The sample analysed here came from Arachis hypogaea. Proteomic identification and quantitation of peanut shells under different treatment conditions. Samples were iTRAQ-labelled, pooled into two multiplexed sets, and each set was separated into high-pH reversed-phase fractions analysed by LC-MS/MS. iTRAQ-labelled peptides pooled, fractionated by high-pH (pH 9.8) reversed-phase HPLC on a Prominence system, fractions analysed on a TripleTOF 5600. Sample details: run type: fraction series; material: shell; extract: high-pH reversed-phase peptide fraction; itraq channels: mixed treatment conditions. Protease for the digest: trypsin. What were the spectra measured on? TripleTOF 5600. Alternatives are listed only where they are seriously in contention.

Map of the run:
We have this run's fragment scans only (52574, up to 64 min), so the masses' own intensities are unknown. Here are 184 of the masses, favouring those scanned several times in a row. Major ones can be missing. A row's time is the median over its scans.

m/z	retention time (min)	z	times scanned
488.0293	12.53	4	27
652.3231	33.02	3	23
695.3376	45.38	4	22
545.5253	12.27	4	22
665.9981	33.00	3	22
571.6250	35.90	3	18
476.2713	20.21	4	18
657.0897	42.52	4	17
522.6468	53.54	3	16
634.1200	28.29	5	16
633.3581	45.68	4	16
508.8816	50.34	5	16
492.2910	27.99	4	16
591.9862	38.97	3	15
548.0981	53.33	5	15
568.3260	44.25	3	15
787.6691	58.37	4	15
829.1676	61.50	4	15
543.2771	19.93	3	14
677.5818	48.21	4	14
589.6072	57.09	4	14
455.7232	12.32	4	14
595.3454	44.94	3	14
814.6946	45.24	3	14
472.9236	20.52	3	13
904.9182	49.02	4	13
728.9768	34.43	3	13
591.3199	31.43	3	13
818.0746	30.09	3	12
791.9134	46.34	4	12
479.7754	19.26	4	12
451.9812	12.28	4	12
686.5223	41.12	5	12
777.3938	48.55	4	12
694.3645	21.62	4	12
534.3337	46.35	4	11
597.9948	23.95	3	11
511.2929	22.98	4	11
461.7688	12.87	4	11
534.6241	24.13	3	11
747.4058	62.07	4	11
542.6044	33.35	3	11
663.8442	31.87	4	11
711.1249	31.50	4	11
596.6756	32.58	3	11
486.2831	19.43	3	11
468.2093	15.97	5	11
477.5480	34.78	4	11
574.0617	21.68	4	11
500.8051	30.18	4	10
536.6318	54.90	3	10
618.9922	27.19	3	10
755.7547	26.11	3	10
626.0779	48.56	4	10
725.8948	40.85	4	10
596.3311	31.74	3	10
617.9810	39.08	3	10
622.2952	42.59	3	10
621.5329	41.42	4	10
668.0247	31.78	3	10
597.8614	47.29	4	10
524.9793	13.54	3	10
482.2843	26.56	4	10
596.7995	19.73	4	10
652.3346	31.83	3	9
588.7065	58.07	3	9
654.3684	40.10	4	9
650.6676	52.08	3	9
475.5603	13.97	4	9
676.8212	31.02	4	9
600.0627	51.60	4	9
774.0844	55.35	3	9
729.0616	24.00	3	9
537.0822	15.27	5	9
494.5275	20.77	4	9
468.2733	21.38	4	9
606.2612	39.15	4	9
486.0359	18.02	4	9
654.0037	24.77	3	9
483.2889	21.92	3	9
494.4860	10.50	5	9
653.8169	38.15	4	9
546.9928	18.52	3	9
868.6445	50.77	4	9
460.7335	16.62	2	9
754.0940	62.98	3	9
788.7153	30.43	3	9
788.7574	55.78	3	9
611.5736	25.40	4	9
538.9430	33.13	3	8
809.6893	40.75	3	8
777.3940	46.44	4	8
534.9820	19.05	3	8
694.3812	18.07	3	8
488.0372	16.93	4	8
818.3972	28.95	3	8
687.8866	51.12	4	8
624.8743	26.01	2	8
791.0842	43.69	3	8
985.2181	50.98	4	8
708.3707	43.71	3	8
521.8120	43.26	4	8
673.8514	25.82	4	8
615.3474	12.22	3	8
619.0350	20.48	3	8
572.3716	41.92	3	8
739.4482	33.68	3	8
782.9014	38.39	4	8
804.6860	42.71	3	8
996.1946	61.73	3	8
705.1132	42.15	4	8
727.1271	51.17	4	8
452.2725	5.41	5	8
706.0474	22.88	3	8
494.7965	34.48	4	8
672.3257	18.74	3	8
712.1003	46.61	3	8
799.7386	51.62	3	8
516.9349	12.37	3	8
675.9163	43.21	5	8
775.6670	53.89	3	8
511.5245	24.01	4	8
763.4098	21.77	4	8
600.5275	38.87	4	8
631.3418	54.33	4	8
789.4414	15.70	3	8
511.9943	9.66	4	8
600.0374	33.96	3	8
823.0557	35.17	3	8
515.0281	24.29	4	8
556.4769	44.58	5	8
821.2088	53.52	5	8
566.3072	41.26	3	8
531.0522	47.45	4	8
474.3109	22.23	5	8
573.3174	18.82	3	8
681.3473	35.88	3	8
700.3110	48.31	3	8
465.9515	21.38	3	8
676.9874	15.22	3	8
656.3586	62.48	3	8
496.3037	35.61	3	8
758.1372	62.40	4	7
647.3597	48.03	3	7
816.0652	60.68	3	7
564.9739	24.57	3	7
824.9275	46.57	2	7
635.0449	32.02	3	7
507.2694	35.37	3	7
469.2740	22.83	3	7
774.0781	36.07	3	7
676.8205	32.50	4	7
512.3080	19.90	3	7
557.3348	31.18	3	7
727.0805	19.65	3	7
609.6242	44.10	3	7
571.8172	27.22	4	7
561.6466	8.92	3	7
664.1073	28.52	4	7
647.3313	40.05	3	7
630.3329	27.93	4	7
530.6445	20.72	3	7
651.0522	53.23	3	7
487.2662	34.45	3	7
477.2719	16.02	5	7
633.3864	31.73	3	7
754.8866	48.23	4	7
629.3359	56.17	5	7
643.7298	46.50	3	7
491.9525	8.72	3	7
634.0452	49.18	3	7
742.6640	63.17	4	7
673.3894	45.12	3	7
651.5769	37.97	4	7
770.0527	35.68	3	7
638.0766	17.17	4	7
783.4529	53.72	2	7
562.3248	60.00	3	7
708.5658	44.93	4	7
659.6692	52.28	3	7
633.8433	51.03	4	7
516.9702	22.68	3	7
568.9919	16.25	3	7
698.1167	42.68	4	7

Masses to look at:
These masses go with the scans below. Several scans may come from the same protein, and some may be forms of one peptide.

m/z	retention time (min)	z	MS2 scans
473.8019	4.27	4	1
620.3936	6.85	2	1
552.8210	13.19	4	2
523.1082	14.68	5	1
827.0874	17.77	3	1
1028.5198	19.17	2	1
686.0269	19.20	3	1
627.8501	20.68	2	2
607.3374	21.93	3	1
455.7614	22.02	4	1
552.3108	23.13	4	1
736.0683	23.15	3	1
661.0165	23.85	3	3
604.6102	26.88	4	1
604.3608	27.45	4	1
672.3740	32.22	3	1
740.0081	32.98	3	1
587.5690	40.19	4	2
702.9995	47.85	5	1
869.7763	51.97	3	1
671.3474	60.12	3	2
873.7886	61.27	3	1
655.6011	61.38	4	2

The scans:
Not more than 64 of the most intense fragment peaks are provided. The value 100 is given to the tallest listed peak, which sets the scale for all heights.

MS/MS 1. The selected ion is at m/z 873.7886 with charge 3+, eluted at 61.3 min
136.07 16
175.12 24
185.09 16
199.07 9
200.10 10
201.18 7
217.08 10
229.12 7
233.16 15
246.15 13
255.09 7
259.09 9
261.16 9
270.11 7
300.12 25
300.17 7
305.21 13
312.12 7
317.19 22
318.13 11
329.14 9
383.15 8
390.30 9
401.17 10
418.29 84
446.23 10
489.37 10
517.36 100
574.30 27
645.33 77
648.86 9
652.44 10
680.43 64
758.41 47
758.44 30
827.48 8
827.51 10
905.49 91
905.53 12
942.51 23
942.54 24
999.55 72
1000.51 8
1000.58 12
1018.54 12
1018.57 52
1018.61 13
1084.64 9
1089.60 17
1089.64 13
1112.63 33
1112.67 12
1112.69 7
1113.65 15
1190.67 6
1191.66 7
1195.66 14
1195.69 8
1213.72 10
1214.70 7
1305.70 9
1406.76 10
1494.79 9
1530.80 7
Ions assigned: y1 +R (175.12) | y2 +A (246.15) | y3 +A (317.19) | y4 +E (446.23) | y5 +Q (574.30) | y6 +A (645.33) | y7 +I (758.41) | y8 +F (905.49) | y9 +L (1018.57) | y10 +A (1089.60) | y11 +T (1190.67) | y12 +D (1305.70) | b1 +[iTRAQ8plex]-L (418.29) | b2 +V (517.36) | b3 +Y (680.43) | b4 +F (827.51) | b5 +D (942.51) | b6 +G (999.55) | b7 +L (1112.63) | b11 (1530.80) | y3-NH3 (300.17) | b8-H2O (1195.66) | a1 (390.30) | a2 (489.37) | a3 (652.44) | a7 (1084.64) | internal AQ (200.10) | internal TTD-H2O (300.12) | internal TTD (318.13) | internal AQE (329.14) | Imm-Y (136.07) | cleaved tag (305.21)
Match: [iTRAQ8plex]-LVYFDGLTTDTALFIAQEAAR 0.99

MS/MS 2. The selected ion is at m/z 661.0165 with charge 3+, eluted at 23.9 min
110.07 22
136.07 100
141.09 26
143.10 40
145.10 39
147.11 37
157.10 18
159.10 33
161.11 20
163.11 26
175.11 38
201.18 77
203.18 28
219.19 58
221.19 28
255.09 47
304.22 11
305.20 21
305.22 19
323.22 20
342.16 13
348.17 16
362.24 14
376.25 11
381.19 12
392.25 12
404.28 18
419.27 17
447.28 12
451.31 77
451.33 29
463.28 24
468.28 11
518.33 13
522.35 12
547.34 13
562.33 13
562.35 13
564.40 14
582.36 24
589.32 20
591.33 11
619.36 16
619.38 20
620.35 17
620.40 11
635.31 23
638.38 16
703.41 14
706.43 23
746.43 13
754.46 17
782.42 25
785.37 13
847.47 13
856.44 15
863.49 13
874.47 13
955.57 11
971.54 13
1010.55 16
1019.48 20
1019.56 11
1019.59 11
Ions assigned: y1 +K[iTRAQ8plex] (451.31) | y2 +M (582.36) | y4 +EY (874.47) | b1 +[iTRAQ8plex]-G (362.24) | b2 +T (463.28) | b3 +V (562.35) | b4 +G (619.38) | b5 +Y (782.42) | b7 +LD (1010.55) | y4-H2O (856.44) | Imm-Y (136.07) | cleaved tag (305.22)
Match: [iTRAQ8plex]-GTVGYLDPEYMK[iTRAQ8plex] 0.99

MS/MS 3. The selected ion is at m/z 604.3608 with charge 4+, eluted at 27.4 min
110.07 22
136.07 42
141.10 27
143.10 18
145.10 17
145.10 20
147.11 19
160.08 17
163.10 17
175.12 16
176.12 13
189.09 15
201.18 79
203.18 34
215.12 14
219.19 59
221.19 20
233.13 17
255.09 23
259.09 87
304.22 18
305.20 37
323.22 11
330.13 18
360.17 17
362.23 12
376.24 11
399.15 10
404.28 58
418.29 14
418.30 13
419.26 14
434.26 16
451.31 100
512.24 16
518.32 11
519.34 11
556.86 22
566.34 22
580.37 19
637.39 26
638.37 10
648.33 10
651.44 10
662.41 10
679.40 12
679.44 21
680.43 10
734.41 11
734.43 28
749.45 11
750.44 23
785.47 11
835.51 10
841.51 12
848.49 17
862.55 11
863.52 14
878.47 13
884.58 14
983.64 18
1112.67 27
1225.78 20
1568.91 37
Ions assigned: y1 +K[iTRAQ8plex] (451.31) | y2 +D (566.34) | y3 +A (637.39) | y4 +P (734.43) | b2 +[iTRAQ8plex]-FK[iTRAQ8plex] (884.58) | b3 +V (983.64) | b4++ +E (556.86) | b5 +I (1225.78)
Match: [iTRAQ8plex]-FK[iTRAQ8plex]VEIINDLPADK[iTRAQ8plex] 0.99

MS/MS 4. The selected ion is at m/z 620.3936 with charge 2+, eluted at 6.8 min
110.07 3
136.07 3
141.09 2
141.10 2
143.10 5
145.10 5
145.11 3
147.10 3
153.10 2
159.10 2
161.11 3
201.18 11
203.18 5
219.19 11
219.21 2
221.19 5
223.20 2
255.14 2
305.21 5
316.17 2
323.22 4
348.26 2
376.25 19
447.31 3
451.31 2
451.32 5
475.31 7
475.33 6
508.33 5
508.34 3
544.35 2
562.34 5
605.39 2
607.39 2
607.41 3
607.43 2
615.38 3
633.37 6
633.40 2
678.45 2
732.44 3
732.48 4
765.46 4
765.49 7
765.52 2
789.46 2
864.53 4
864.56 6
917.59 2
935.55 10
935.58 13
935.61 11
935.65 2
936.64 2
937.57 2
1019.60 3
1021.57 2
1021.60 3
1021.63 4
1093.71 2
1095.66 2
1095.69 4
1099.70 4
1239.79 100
Ions assigned: y1 +K[iTRAQ8plex] (451.32) | y2 +G (508.34) | y3 +V (607.41) | y4 +A (678.45) | y5 +S (765.49) | y6 +V (864.53) | b1 +[iTRAQ8plex]-A (376.25) | b2 +V (475.33) | b3 +S (562.34) | b5 +AV (732.44) | b6 +G (789.46) | b3-H2O (544.35) | b4-H2O (615.38) | a1 (348.26) | precursor (1239.79) | cleaved tag (305.21)
Match: [iTRAQ8plex]-AVSAVGK[iTRAQ8plex] 0.99

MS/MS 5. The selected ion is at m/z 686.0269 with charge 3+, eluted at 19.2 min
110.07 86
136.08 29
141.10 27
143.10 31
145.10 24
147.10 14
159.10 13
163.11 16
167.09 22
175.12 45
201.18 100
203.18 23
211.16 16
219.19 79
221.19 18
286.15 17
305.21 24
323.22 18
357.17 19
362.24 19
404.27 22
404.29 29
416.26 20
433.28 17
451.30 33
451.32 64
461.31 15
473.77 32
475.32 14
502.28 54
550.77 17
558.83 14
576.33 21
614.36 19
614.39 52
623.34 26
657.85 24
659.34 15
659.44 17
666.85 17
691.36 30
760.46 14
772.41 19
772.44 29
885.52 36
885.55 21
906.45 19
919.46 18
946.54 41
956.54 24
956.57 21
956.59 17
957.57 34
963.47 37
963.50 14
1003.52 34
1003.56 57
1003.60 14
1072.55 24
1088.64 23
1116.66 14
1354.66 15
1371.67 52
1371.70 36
Ions assigned: y1 +R (175.12) | y3 +LQ (416.26) | y5 +NE (659.34) | y6 +L (772.44) | y7 +I (885.52) | y8 +A (956.54) | b1 +[iTRAQ8plex]-V (404.29) | b3 +GD (576.33) | b4 +D (691.36) | b6 +SQ (906.45) | b7 +G (963.47) | b8++ +H (550.77) | y2-NH3 (286.15) | internal LNE (357.17) | Imm-H (110.07)
Match: [iTRAQ8plex]-VGDDSQGHAILNELQR 0.99

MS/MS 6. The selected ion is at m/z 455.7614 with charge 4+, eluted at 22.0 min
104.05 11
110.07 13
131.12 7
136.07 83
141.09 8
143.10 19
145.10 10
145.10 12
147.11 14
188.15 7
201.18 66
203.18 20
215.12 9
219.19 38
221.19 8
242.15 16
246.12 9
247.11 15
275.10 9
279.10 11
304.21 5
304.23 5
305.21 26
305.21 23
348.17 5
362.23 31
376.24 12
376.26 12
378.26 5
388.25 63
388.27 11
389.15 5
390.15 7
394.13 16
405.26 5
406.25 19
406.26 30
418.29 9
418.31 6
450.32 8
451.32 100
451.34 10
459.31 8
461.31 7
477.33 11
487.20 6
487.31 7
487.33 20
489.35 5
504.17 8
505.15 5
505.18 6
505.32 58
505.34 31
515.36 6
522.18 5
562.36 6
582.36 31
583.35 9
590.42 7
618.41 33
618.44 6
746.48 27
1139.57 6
Ions assigned: y1 +K[iTRAQ8plex] (451.32) | y2 +M (582.36) | b1 +[iTRAQ8plex]-T (406.26) | b2 +V (505.32) | b3 +L (618.41) | b4 +Q (746.48) | b7 +YDD (1139.57) | b2-H2O (487.33) | a1 (378.26) | a2 (477.33) | a3 (590.42) | internal QYDD (522.18) | Imm-M (104.05) | Imm-Y (136.07) | cleaved tag (305.21)
Match: [iTRAQ8plex]-TVLQYDDVMK[iTRAQ8plex] 0.99

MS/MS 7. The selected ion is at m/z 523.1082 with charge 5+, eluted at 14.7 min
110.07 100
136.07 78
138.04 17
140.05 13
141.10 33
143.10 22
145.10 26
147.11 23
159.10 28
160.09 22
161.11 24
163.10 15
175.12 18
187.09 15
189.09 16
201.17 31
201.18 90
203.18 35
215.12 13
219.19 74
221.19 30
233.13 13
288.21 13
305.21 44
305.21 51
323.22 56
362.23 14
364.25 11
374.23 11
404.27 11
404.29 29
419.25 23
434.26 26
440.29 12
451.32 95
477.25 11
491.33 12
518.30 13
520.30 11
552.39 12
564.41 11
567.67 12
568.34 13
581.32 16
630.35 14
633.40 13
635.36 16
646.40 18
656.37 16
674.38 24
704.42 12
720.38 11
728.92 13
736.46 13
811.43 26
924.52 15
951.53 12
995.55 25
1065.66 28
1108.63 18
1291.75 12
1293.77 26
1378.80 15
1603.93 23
Ions assigned: y1 +R (175.12) | y2 +L (288.21) | y4 +MT (520.30) | b4 (633.40) | a1 (364.25)
Match: [iTRAQ8plex]-SGIAGSLLQLLFSVTSVLMTLR as its M+1 isotope 0.25

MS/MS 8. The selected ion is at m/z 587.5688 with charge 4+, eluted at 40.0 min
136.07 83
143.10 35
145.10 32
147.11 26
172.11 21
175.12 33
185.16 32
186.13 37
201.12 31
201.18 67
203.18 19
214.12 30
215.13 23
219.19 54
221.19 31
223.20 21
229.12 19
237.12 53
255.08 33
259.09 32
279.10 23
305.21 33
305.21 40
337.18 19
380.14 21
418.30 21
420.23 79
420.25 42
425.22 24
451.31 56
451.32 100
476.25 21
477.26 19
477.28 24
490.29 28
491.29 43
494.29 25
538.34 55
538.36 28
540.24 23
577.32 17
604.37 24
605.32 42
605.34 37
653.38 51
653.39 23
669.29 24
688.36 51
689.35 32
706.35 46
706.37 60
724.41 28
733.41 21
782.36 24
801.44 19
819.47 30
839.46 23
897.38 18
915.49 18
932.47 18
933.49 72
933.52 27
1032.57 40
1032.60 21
Ions assigned: none made
Match: no reliable match

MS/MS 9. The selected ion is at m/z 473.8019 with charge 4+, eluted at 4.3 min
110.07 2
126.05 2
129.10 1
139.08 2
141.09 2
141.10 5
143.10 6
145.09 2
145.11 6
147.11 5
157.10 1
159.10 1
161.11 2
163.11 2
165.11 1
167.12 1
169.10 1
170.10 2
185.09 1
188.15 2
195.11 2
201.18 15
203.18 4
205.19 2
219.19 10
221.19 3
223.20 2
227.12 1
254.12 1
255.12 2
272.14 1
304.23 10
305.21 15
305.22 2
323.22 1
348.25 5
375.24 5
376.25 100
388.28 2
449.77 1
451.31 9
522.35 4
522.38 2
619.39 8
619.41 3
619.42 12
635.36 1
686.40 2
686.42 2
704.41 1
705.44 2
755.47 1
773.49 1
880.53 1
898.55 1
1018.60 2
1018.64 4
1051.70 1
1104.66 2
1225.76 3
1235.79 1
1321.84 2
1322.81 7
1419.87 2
Ions assigned: y1 +K[iTRAQ8plex] (451.31) | y2 +A (522.35) | y3 +P (619.41) | y4 +K[iTRAQ8plex] (1051.70) | y6 +SS (1225.76) | y7 +P (1322.81) | y8 +P (1419.87) | b1 +[iTRAQ8plex]-A (376.25) | a1 (348.25) | internal PS-CO (157.10) | internal PA (169.10) | internal PS (185.09)
Match: [iTRAQ8plex]-APPPSSK[iTRAQ8plex]PAK[iTRAQ8plex] 0.99

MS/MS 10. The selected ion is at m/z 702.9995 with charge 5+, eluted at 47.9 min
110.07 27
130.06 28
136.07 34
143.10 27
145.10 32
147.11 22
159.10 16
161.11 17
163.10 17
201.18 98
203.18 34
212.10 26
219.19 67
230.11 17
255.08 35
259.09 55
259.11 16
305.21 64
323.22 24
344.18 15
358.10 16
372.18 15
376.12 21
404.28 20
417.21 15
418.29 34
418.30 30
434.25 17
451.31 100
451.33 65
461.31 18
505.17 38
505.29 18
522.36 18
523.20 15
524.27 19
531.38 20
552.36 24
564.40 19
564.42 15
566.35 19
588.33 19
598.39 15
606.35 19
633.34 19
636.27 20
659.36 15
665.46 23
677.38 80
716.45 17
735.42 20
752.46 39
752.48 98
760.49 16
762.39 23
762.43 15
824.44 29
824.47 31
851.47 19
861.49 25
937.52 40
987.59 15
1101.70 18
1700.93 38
Ions assigned: y1 +K[iTRAQ8plex] (451.31) | y2 +T (552.36) | y12 (1700.93) | b2 +[iTRAQ8plex]-EA (505.29) | b3 +T (606.35) | b4 +A (677.38) | b5 +F (824.44) | b6 +L (937.52) | b3-H2O (588.33) | b4-H2O (659.36) | internal DVLK[iTRAQ8plex] (760.49) | Imm-H (110.07) | Imm-Y (136.07)
Match: [iTRAQ8plex]-EATAFLLDVLK[iTRAQ8plex]PNLPEHGYLQTK[iTRAQ8plex] as its M+1 isotope 0.85

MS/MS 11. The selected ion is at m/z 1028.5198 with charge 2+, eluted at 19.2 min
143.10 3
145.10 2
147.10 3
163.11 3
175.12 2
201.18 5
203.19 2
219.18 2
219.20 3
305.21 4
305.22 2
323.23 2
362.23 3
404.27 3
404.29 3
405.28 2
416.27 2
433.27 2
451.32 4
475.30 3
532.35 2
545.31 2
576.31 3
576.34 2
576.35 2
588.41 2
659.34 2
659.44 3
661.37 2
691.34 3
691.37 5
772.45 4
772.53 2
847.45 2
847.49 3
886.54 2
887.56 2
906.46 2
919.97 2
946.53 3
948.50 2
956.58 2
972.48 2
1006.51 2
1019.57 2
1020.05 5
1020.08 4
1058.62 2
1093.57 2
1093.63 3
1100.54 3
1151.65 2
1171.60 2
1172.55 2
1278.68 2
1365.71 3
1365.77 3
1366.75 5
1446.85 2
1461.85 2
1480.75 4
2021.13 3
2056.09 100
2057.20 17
The same neutral mass as scan 5, in a different charge state and at about the same time. Recurring here: scan 5's b1, b3, b4, b6, y1, y5 and y6.
Ions assigned: y1 +R (175.12) | y3 +LQ (416.27) | y4 +E (545.31) | y5 +N (659.34) | y6 +L (772.45) | y8 +AI (956.58) | y9 +H (1093.63) | y11 +QG (1278.68) | y12 +S (1365.71) | y13 +D (1480.75) | b1 +[iTRAQ8plex]-V (404.29) | b3 +GD (576.34) | b4 +D (691.37) | b6 +SQ (906.46) | b8 +GH (1100.54) | b9 +A (1171.60) | precursor-NH3++ (1020.05) | precursor (2056.09)
Match: [iTRAQ8plex]-VGDDSQGHAILNELQR 0.90

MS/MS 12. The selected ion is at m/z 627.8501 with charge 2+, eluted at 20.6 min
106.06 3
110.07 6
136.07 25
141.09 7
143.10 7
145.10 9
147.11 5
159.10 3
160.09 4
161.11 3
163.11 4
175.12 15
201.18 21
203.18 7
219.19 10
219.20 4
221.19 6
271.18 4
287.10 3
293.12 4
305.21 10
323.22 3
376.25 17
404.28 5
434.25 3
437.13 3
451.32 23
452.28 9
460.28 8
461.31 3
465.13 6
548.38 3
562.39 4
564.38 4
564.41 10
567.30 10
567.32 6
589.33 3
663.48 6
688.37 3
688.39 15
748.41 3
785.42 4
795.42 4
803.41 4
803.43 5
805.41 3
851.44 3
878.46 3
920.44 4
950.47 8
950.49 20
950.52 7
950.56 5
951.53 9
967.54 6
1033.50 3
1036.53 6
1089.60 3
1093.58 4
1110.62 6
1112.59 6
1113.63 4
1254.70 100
Ions assigned: y1 +R (175.12) | y4 +TAI (460.28) | y5 +E (589.33) | y6 +V (688.39) | y7 +D (803.43) | b1 +[iTRAQ8plex]-F (452.28) | b2 +D (567.30) | b4 +VE (795.42) | y2-NH3 (271.18) | y7-H2O (785.42) | b5-H2O (878.46) | precursor (1254.70)
Match: [iTRAQ8plex]-FDVETAIR 0.99

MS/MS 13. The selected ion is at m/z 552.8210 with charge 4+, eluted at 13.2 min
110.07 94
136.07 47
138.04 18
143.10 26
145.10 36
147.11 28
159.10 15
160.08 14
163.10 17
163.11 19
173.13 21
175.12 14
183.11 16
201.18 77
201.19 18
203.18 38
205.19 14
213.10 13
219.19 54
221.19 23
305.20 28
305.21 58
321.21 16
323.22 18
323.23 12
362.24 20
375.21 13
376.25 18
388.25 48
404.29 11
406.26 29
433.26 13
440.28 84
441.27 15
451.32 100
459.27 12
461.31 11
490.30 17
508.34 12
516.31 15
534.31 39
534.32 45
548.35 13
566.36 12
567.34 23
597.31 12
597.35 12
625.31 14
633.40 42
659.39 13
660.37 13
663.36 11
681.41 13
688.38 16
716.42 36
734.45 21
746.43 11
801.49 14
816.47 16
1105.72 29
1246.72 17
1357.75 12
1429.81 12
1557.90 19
Ions assigned: y1 +K[iTRAQ8plex] (451.32) | y2 +G (508.34) | y3++ +T (305.20) | b1 +[iTRAQ8plex]-A (376.25) | b3 +TR (633.40) | y5-NH3++ (548.35) | y9-H2O (1557.90) | Imm-Y (136.07)
Match: [iTRAQ8plex]-ATRGGYWK[iTRAQ8plex]ATGK[iTRAQ8plex] 0.90

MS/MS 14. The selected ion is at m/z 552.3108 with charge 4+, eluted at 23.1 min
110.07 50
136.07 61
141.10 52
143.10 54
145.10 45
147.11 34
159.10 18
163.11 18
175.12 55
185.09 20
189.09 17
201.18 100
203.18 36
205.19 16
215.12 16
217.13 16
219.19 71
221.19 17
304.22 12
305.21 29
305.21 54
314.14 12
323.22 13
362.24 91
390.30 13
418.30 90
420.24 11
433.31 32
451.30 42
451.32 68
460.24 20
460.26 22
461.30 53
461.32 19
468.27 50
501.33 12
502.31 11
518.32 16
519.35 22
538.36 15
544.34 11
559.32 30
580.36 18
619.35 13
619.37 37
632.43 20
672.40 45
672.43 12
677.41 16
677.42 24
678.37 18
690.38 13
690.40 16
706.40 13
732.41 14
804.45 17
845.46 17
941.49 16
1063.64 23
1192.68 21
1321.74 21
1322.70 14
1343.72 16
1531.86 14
Ions assigned: y1 +R (175.12) | y5 (619.35) | y6 +A (690.40) | y7 +N (804.45) | y8 +H (941.49) | y12 (1343.72) | b1 +[iTRAQ8plex]-G (362.24) | b2 +V (461.30) | b8 (1063.64) | b3-H2O (544.34) | b5-H2O (732.41) | a2 (433.31) | Imm-H (110.07) | cleaved tag (305.21)
Match: [iTRAQ8plex]-GVTSTIVTTTHNAPFISR 0.99

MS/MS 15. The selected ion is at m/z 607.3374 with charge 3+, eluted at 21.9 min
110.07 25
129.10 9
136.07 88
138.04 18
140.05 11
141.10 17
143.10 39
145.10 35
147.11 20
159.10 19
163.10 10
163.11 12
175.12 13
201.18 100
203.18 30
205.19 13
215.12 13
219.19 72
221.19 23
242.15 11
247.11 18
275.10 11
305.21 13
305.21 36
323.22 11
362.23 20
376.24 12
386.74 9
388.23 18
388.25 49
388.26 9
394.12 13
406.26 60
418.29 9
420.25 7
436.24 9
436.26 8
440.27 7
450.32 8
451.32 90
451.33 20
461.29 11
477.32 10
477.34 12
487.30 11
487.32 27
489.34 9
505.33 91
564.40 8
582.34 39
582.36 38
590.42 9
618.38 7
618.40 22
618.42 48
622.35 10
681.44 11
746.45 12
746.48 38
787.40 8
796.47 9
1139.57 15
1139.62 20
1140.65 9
Same neutral mass as scan 6, in a different charge state and at about the same time. The peaks in common include that scan's b1, b2, b3, b4, b7, y1 and y2.
Ions assigned: y1 +K[iTRAQ8plex] (451.32) | y2 +M (582.36) | y4 +DV (796.47) | b1 +[iTRAQ8plex]-T (406.26) | b2 +V (505.33) | b3 +L (618.42) | b4 +Q (746.48) | b7 +YDD (1139.57) | b2-H2O (487.32) | a2 (477.34) | a3 (590.42) | internal YDD (394.12) | Imm-Y (136.07) | cleaved tag (305.21)
Match: [iTRAQ8plex]-TVLQYDDVMK[iTRAQ8plex] 0.99

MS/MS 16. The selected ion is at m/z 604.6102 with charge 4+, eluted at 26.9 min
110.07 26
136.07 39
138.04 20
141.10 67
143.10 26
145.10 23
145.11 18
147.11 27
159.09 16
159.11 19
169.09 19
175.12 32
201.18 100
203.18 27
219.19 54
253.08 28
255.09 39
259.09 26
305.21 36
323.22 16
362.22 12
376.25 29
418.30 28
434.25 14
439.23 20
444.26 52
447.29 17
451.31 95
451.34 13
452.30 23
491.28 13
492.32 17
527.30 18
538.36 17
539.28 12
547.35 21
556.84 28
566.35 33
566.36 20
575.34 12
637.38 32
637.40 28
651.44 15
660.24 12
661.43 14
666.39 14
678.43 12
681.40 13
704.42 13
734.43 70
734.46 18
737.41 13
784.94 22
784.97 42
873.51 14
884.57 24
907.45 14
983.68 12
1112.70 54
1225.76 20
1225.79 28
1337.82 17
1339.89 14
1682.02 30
Compared with scan 3, this peptide measures about 1.00 Da heavier. Shared peaks include that scan's b2, b5, y1, y2, y3 and y4.
Ions assigned: y1 +K[iTRAQ8plex] (451.31) | y2 +D (566.35) | y3 +A (637.38) | y4 +P (734.43) | y7++ +N[Deamidated]DL (539.28) | b2 +[iTRAQ8plex]-FK[iTRAQ8plex] (884.57) | b3++ +V (492.32) | b4 +E (1112.70) | b4++ (556.84) | b5 +I (1225.76) | b8++ +IN[Deamidated]D (784.94) | b9 +L (1682.02) | b6-NH3++ (661.43) | cleaved tag (305.21)
Match: [iTRAQ8plex]-FK[iTRAQ8plex]VEIIN[Deamidated]DLPADK[iTRAQ8plex] 0.60 / [iTRAQ8plex]-FK[iTRAQ8plex]VEIINDLPADK[iTRAQ8plex] as its M+1 isotope 0.35
The 1 Da shift has two readings: isotope or deamidation.

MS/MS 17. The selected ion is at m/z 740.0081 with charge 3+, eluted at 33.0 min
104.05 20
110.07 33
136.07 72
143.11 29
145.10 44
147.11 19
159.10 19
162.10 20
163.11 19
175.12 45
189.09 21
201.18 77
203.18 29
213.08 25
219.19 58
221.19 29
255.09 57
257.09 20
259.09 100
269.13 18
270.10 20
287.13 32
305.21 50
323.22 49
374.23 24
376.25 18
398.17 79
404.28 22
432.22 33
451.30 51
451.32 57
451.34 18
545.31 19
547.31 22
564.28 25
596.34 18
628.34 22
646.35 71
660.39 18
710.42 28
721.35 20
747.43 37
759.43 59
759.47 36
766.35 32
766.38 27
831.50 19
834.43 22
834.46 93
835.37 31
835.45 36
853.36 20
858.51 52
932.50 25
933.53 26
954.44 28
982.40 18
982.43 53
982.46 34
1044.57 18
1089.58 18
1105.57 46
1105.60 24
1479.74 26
Ions assigned: y1 +R (175.12) | y4 +LQM (547.31) | y5 +L (660.39) | y6 +S (747.43) | y7 +S (834.46) | y8 +V (933.53) | y10 +N[Deamidated]G (1105.57) | b5 (766.35) | b7 +SE (982.43) | b6-H2O (835.37) | a7 (954.44) | Imm-M (104.05)
Match: [iTRAQ8plex]-GSDSDSEMN[Deamidated]GVSSLLQMR 0.85

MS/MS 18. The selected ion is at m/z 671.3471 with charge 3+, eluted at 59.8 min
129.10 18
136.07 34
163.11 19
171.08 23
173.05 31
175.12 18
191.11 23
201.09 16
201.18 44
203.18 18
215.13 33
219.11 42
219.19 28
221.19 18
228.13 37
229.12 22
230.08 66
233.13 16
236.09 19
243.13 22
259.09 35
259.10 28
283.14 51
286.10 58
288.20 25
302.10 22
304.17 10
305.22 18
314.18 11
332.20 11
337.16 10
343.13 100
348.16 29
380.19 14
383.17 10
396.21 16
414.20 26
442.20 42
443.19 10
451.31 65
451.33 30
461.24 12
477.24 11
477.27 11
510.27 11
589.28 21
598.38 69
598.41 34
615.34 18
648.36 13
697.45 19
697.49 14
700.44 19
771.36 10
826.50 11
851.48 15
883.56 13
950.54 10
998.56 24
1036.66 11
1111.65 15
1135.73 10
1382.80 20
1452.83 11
Ions assigned: y1 +K[iTRAQ8plex] (451.31) | y2 +F (598.38) | y3 +V (697.45) | y4 +E (826.50) | y6 +DG (998.56) | y7 +L (1111.65) | b2 +[Acetyl]-AG (171.08)
Match: [Acetyl]-AGNGVFAEILDGEVFK[iTRAQ8plex] 0.90

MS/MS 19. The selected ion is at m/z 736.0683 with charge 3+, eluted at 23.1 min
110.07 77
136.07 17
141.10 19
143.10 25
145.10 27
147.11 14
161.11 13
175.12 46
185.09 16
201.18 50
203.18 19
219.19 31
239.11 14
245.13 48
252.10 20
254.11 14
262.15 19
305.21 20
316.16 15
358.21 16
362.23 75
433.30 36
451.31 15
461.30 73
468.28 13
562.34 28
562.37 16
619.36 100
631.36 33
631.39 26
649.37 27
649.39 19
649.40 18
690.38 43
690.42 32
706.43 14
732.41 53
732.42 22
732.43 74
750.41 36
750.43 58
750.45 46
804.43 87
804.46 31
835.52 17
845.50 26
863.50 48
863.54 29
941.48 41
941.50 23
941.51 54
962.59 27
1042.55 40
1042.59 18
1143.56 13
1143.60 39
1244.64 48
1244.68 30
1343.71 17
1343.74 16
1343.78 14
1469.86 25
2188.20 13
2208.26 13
Same neutral mass as scan 14, at another charge and at about the same time. The peaks in common include scan 14's b1, b2, y1, y6, y7, y8 and y12.
Ions assigned: y1 +R (175.12) | y2 +S (262.15) | y5 +PFI (619.36) | y6 +A (690.38) | y7 +N (804.43) | y8 +H (941.50) | y9 +T (1042.55) | y10 +T (1143.60) | y11 +T (1244.64) | y12 +V (1343.71) | b1 +[iTRAQ8plex]-G (362.23) | b2 +V (461.30) | b3 +T (562.34) | b4 +S (649.39) | b5 +T (750.43) | b6 +I (863.50) | b7 +V (962.59) | y2-NH3 (245.13) | y3-NH3 (358.21) | b4-H2O (631.36) | b5-H2O (732.42) | b6-H2O (845.50) | b12-NH3++ (750.41) | a2 (433.30) | a6 (835.52) | internal TH (239.11) | internal APF (316.16) | Imm-H (110.07) | cleaved tag (305.21)
Match: [iTRAQ8plex]-GVTSTIVTTTHNAPFISR 0.99

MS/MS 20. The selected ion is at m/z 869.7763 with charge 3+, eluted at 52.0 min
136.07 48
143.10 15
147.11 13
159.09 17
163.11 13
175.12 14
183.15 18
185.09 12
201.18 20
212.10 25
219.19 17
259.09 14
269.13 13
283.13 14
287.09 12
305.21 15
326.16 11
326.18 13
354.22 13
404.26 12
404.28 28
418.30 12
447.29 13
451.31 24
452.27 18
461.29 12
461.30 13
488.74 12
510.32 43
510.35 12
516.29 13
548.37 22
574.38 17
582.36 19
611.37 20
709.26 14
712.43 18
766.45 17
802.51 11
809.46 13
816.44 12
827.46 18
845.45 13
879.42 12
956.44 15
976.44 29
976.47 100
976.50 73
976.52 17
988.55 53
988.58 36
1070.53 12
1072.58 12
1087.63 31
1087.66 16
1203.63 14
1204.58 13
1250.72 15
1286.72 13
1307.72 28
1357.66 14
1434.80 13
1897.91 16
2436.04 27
Ions assigned: y1 +R (175.12) | y4 +NIN (516.29) | y7 +TMM (879.42) | y8 +P (976.47) | y8++ (488.74) | y12 (1357.66) | b1 +[iTRAQ8plex]-V (404.28) | b2 +G (461.30) | b3 +L (574.38) | b5 +LD (802.51) | b7 +AD (988.55) | b8 +V (1087.63) | b10 +YG (1307.72) | internal GPN (269.13)
Match: [iTRAQ8plex]-VGLLDADVYGPNIPTMMNINR 0.99

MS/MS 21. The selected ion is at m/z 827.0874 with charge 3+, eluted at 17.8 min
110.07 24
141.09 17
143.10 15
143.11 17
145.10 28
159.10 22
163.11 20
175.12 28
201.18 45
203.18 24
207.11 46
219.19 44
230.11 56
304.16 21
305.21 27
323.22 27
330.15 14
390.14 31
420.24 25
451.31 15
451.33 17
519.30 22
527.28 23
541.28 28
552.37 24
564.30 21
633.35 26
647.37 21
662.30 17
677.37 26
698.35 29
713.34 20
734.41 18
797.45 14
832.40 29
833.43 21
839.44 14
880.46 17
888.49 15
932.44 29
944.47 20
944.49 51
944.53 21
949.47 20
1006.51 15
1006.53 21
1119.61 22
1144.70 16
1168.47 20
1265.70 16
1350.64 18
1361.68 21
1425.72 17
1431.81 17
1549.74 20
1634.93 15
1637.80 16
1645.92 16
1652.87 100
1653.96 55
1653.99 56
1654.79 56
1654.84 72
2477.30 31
Ions assigned: y1 +K[iTRAQ8plex] (451.31) | y2 +T (552.37) | y5 +NMM[Oxidation] (944.49) | b1 +[iTRAQ8plex]-D (420.24) | b3 +SG (564.30) | b4 +I (677.37) | b5 +G (734.41) | b7 +SQ (949.47) | b8 +G (1006.51) | b9 +I (1119.61)
Match: [iTRAQ8plex]-DSGIGSQGITNSINMM[Oxidation]TK[iTRAQ8plex] as its M+1 isotope 0.45 / [iTRAQ8plex]-DSGIGSQGITNSINM[Oxidation]MTK[iTRAQ8plex] as its M+1 isotope 0.30 / [iTRAQ8plex]-DSGIGSQGITN[Deamidated]SINM[Oxidation]MTK[iTRAQ8plex] 0.10

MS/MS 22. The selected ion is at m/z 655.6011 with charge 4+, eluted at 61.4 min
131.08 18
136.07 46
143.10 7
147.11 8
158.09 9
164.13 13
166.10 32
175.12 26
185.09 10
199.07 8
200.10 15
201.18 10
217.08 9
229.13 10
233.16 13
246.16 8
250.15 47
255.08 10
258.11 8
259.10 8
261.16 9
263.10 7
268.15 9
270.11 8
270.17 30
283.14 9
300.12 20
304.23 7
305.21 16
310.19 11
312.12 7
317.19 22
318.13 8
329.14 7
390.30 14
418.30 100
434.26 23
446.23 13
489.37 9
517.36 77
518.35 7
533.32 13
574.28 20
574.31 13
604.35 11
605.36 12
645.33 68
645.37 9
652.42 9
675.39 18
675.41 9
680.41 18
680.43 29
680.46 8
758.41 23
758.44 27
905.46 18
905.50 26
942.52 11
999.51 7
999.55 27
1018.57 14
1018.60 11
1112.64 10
The same neutral mass as scan 1, in a different charge state and at about the same time. Shared peaks include scan 1's b6, y1, y2, y3, y4, y6, y7 and y9.
Ions assigned: y1 +R (175.12) | y2 +A (246.16) | y3 +A (317.19) | y4 +E (446.23) | y6 +AQ (645.33) | y7 +I (758.41) | y9 +LF (1018.57) | b1 +[iTRAQ8plex]-L (418.30) | b2 +V (517.36) | b3 +Y (680.43) | b5 +FD (942.52) | b6 +G (999.55) | y1-NH3 (158.09) | y2-NH3 (229.13) | a1 (390.30) | a2 (489.37) | internal TD-H2O (199.07) | internal AQ (200.10) | internal TD (217.08) | internal LF-CO (233.16) | internal QE (258.11) | internal LF (261.16) | internal FD (263.10) | internal AQE (329.14) | Imm-Y (136.07) | cleaved tag (305.21)
Match: [iTRAQ8plex]-LVYFDGLTTDTALFIAQEAAR 0.99

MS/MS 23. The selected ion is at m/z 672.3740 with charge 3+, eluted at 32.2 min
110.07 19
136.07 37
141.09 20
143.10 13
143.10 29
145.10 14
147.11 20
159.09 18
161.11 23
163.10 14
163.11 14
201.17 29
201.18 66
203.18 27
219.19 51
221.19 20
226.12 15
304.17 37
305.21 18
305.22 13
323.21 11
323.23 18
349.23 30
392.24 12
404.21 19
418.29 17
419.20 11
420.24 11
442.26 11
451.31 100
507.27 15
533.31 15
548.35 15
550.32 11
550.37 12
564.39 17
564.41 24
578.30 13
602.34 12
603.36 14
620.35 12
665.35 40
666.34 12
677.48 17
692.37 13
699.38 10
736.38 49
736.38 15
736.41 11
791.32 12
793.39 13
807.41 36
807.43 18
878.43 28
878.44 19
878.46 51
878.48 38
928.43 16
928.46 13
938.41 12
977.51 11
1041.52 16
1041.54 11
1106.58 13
Ions assigned: y1 +K[iTRAQ8plex] (451.31) | y2 +L (564.41) | y3 +I (677.48) | b1 +[iTRAQ8plex]-S (392.24) | b3 +SA (550.32) | b4 +D (665.35) | b5 +A (736.38) | b6 +A (807.41) | b7 +A (878.46) | b8 +V (977.51) | b9 +E (1106.58)
Match: [iTRAQ8plex]-SSADAAAVETMILK[iTRAQ8plex] 0.99

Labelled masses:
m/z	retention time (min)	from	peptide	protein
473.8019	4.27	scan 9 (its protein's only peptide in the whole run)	[iTRAQ8plex]-APPPSSK[iTRAQ8plex]PAK[iTRAQ8plex]	40S ribosomal protein S25 (A0A445A8K0) (rests on one peptide)
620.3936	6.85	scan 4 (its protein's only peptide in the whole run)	[iTRAQ8plex]-AVSAVGK[iTRAQ8plex]	TOG domain-containing protein (A0A444YRE2) (rests on one peptide)
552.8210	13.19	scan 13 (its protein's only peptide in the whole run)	[iTRAQ8plex]-ATRGGYWK[iTRAQ8plex]ATGK[iTRAQ8plex]	NAC domain-containing protein (A0A444Y0Z4) (rests on one peptide)
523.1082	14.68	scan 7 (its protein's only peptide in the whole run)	[iTRAQ8plex]-SGIAGSLLQLLFSVTSVLMTLR as its M+1 isotope (only a guess)	40S ribosomal protein S25 (A0A445A8K0), if the peptide is right (rests on one peptide)
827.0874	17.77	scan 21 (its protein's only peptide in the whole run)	[iTRAQ8plex]-DSGIGSQGITNSINMM[Oxidation]TK[iTRAQ8plex] as its M+1 isotope (modification uncertain)	NADP-dependent glyceraldehyde-3-phosphate dehydrogenase (A0A445ENB5) (rests on one peptide)
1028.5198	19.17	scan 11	[iTRAQ8plex]-VGDDSQGHAILNELQR	Carbohydrate kinase PfkB domain-containing protein (A0A445CPX0)
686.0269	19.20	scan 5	[iTRAQ8plex]-VGDDSQGHAILNELQR	Carbohydrate kinase PfkB domain-containing protein (A0A445CPX0)
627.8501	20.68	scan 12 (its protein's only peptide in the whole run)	[iTRAQ8plex]-FDVETAIR	Vacuolar protein sorting-associated protein 11 homolog (A0A445EBG8) (rests on one peptide)
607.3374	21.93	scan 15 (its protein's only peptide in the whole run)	[iTRAQ8plex]-TVLQYDDVMK[iTRAQ8plex]	Methionine aminopeptidase 2 (A0A445DKW0) (rests on one peptide)
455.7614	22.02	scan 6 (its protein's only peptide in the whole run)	[iTRAQ8plex]-TVLQYDDVMK[iTRAQ8plex]	Methionine aminopeptidase 2 (A0A445DKW0) (rests on one peptide)
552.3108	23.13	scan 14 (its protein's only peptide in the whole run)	[iTRAQ8plex]-GVTSTIVTTTHNAPFISR	Glycosyltransferase (A0A445ACV5) (rests on one peptide)
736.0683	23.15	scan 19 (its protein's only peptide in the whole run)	[iTRAQ8plex]-GVTSTIVTTTHNAPFISR	Glycosyltransferase (A0A445ACV5) (rests on one peptide)
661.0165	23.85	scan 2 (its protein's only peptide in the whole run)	[iTRAQ8plex]-GTVGYLDPEYMK[iTRAQ8plex]	non-specific serine/threonine protein kinase (A0A445EMJ8) (rests on one peptide)
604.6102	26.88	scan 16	[iTRAQ8plex]-FK[iTRAQ8plex]VEIIN[Deamidated]DLPADK[iTRAQ8plex] (uncertain)	threonine--tRNA ligase (A0A444Z6Q5)
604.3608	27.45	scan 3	[iTRAQ8plex]-FK[iTRAQ8plex]VEIINDLPADK[iTRAQ8plex]	threonine--tRNA ligase (A0A444Z6Q5)
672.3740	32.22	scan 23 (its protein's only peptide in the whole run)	[iTRAQ8plex]-SSADAAAVETMILK[iTRAQ8plex]	ABC transporter domain-containing protein (A0A445BW26) (rests on one peptide)
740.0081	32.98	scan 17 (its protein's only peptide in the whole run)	[iTRAQ8plex]-GSDSDSEMN[Deamidated]GVSSLLQMR	PWWP domain-containing protein (A0A444YZ68) (rests on one peptide)
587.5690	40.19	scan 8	unknown	-
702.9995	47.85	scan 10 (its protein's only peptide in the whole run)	[iTRAQ8plex]-EATAFLLDVLK[iTRAQ8plex]PNLPEHGYLQTK[iTRAQ8plex] as its M+1 isotope	Clathrin heavy chain (A0A444X3L0) (rests on one peptide)
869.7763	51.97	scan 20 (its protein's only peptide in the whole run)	[iTRAQ8plex]-VGLLDADVYGPNIPTMMNINR	Nucleotide-binding protein-like (A0A445AEK2) (rests on one peptide)
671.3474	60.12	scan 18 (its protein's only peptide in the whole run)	[Acetyl]-AGNGVFAEILDGEVFK[iTRAQ8plex]	NADP-dependent glyceraldehyde-3-phosphate dehydrogenase (A0A445ENB5) (rests on one peptide)
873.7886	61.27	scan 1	[iTRAQ8plex]-LVYFDGLTTDTALFIAQEAAR	Carbohydrate kinase PfkB domain-containing protein (A0A445CPX0)
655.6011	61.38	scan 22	[iTRAQ8plex]-LVYFDGLTTDTALFIAQEAAR	Carbohydrate kinase PfkB domain-containing protein (A0A445CPX0)

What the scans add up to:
- Scans 1, 5, 11 and 22: 2 peptides of Carbohydrate kinase PfkB domain-containing protein (Ahy_A06g027821, A0A445CPX0). These scans cover residues 527-542 and 602-622 of its 822 residues.
- Scans 18 and 21: 2 peptides of NADP-dependent glyceraldehyde-3-phosphate dehydrogenase (Ahy_A01g001353, A0A445ENB5). These scans cover residues 2-17 and 463-480 of its 496 residues.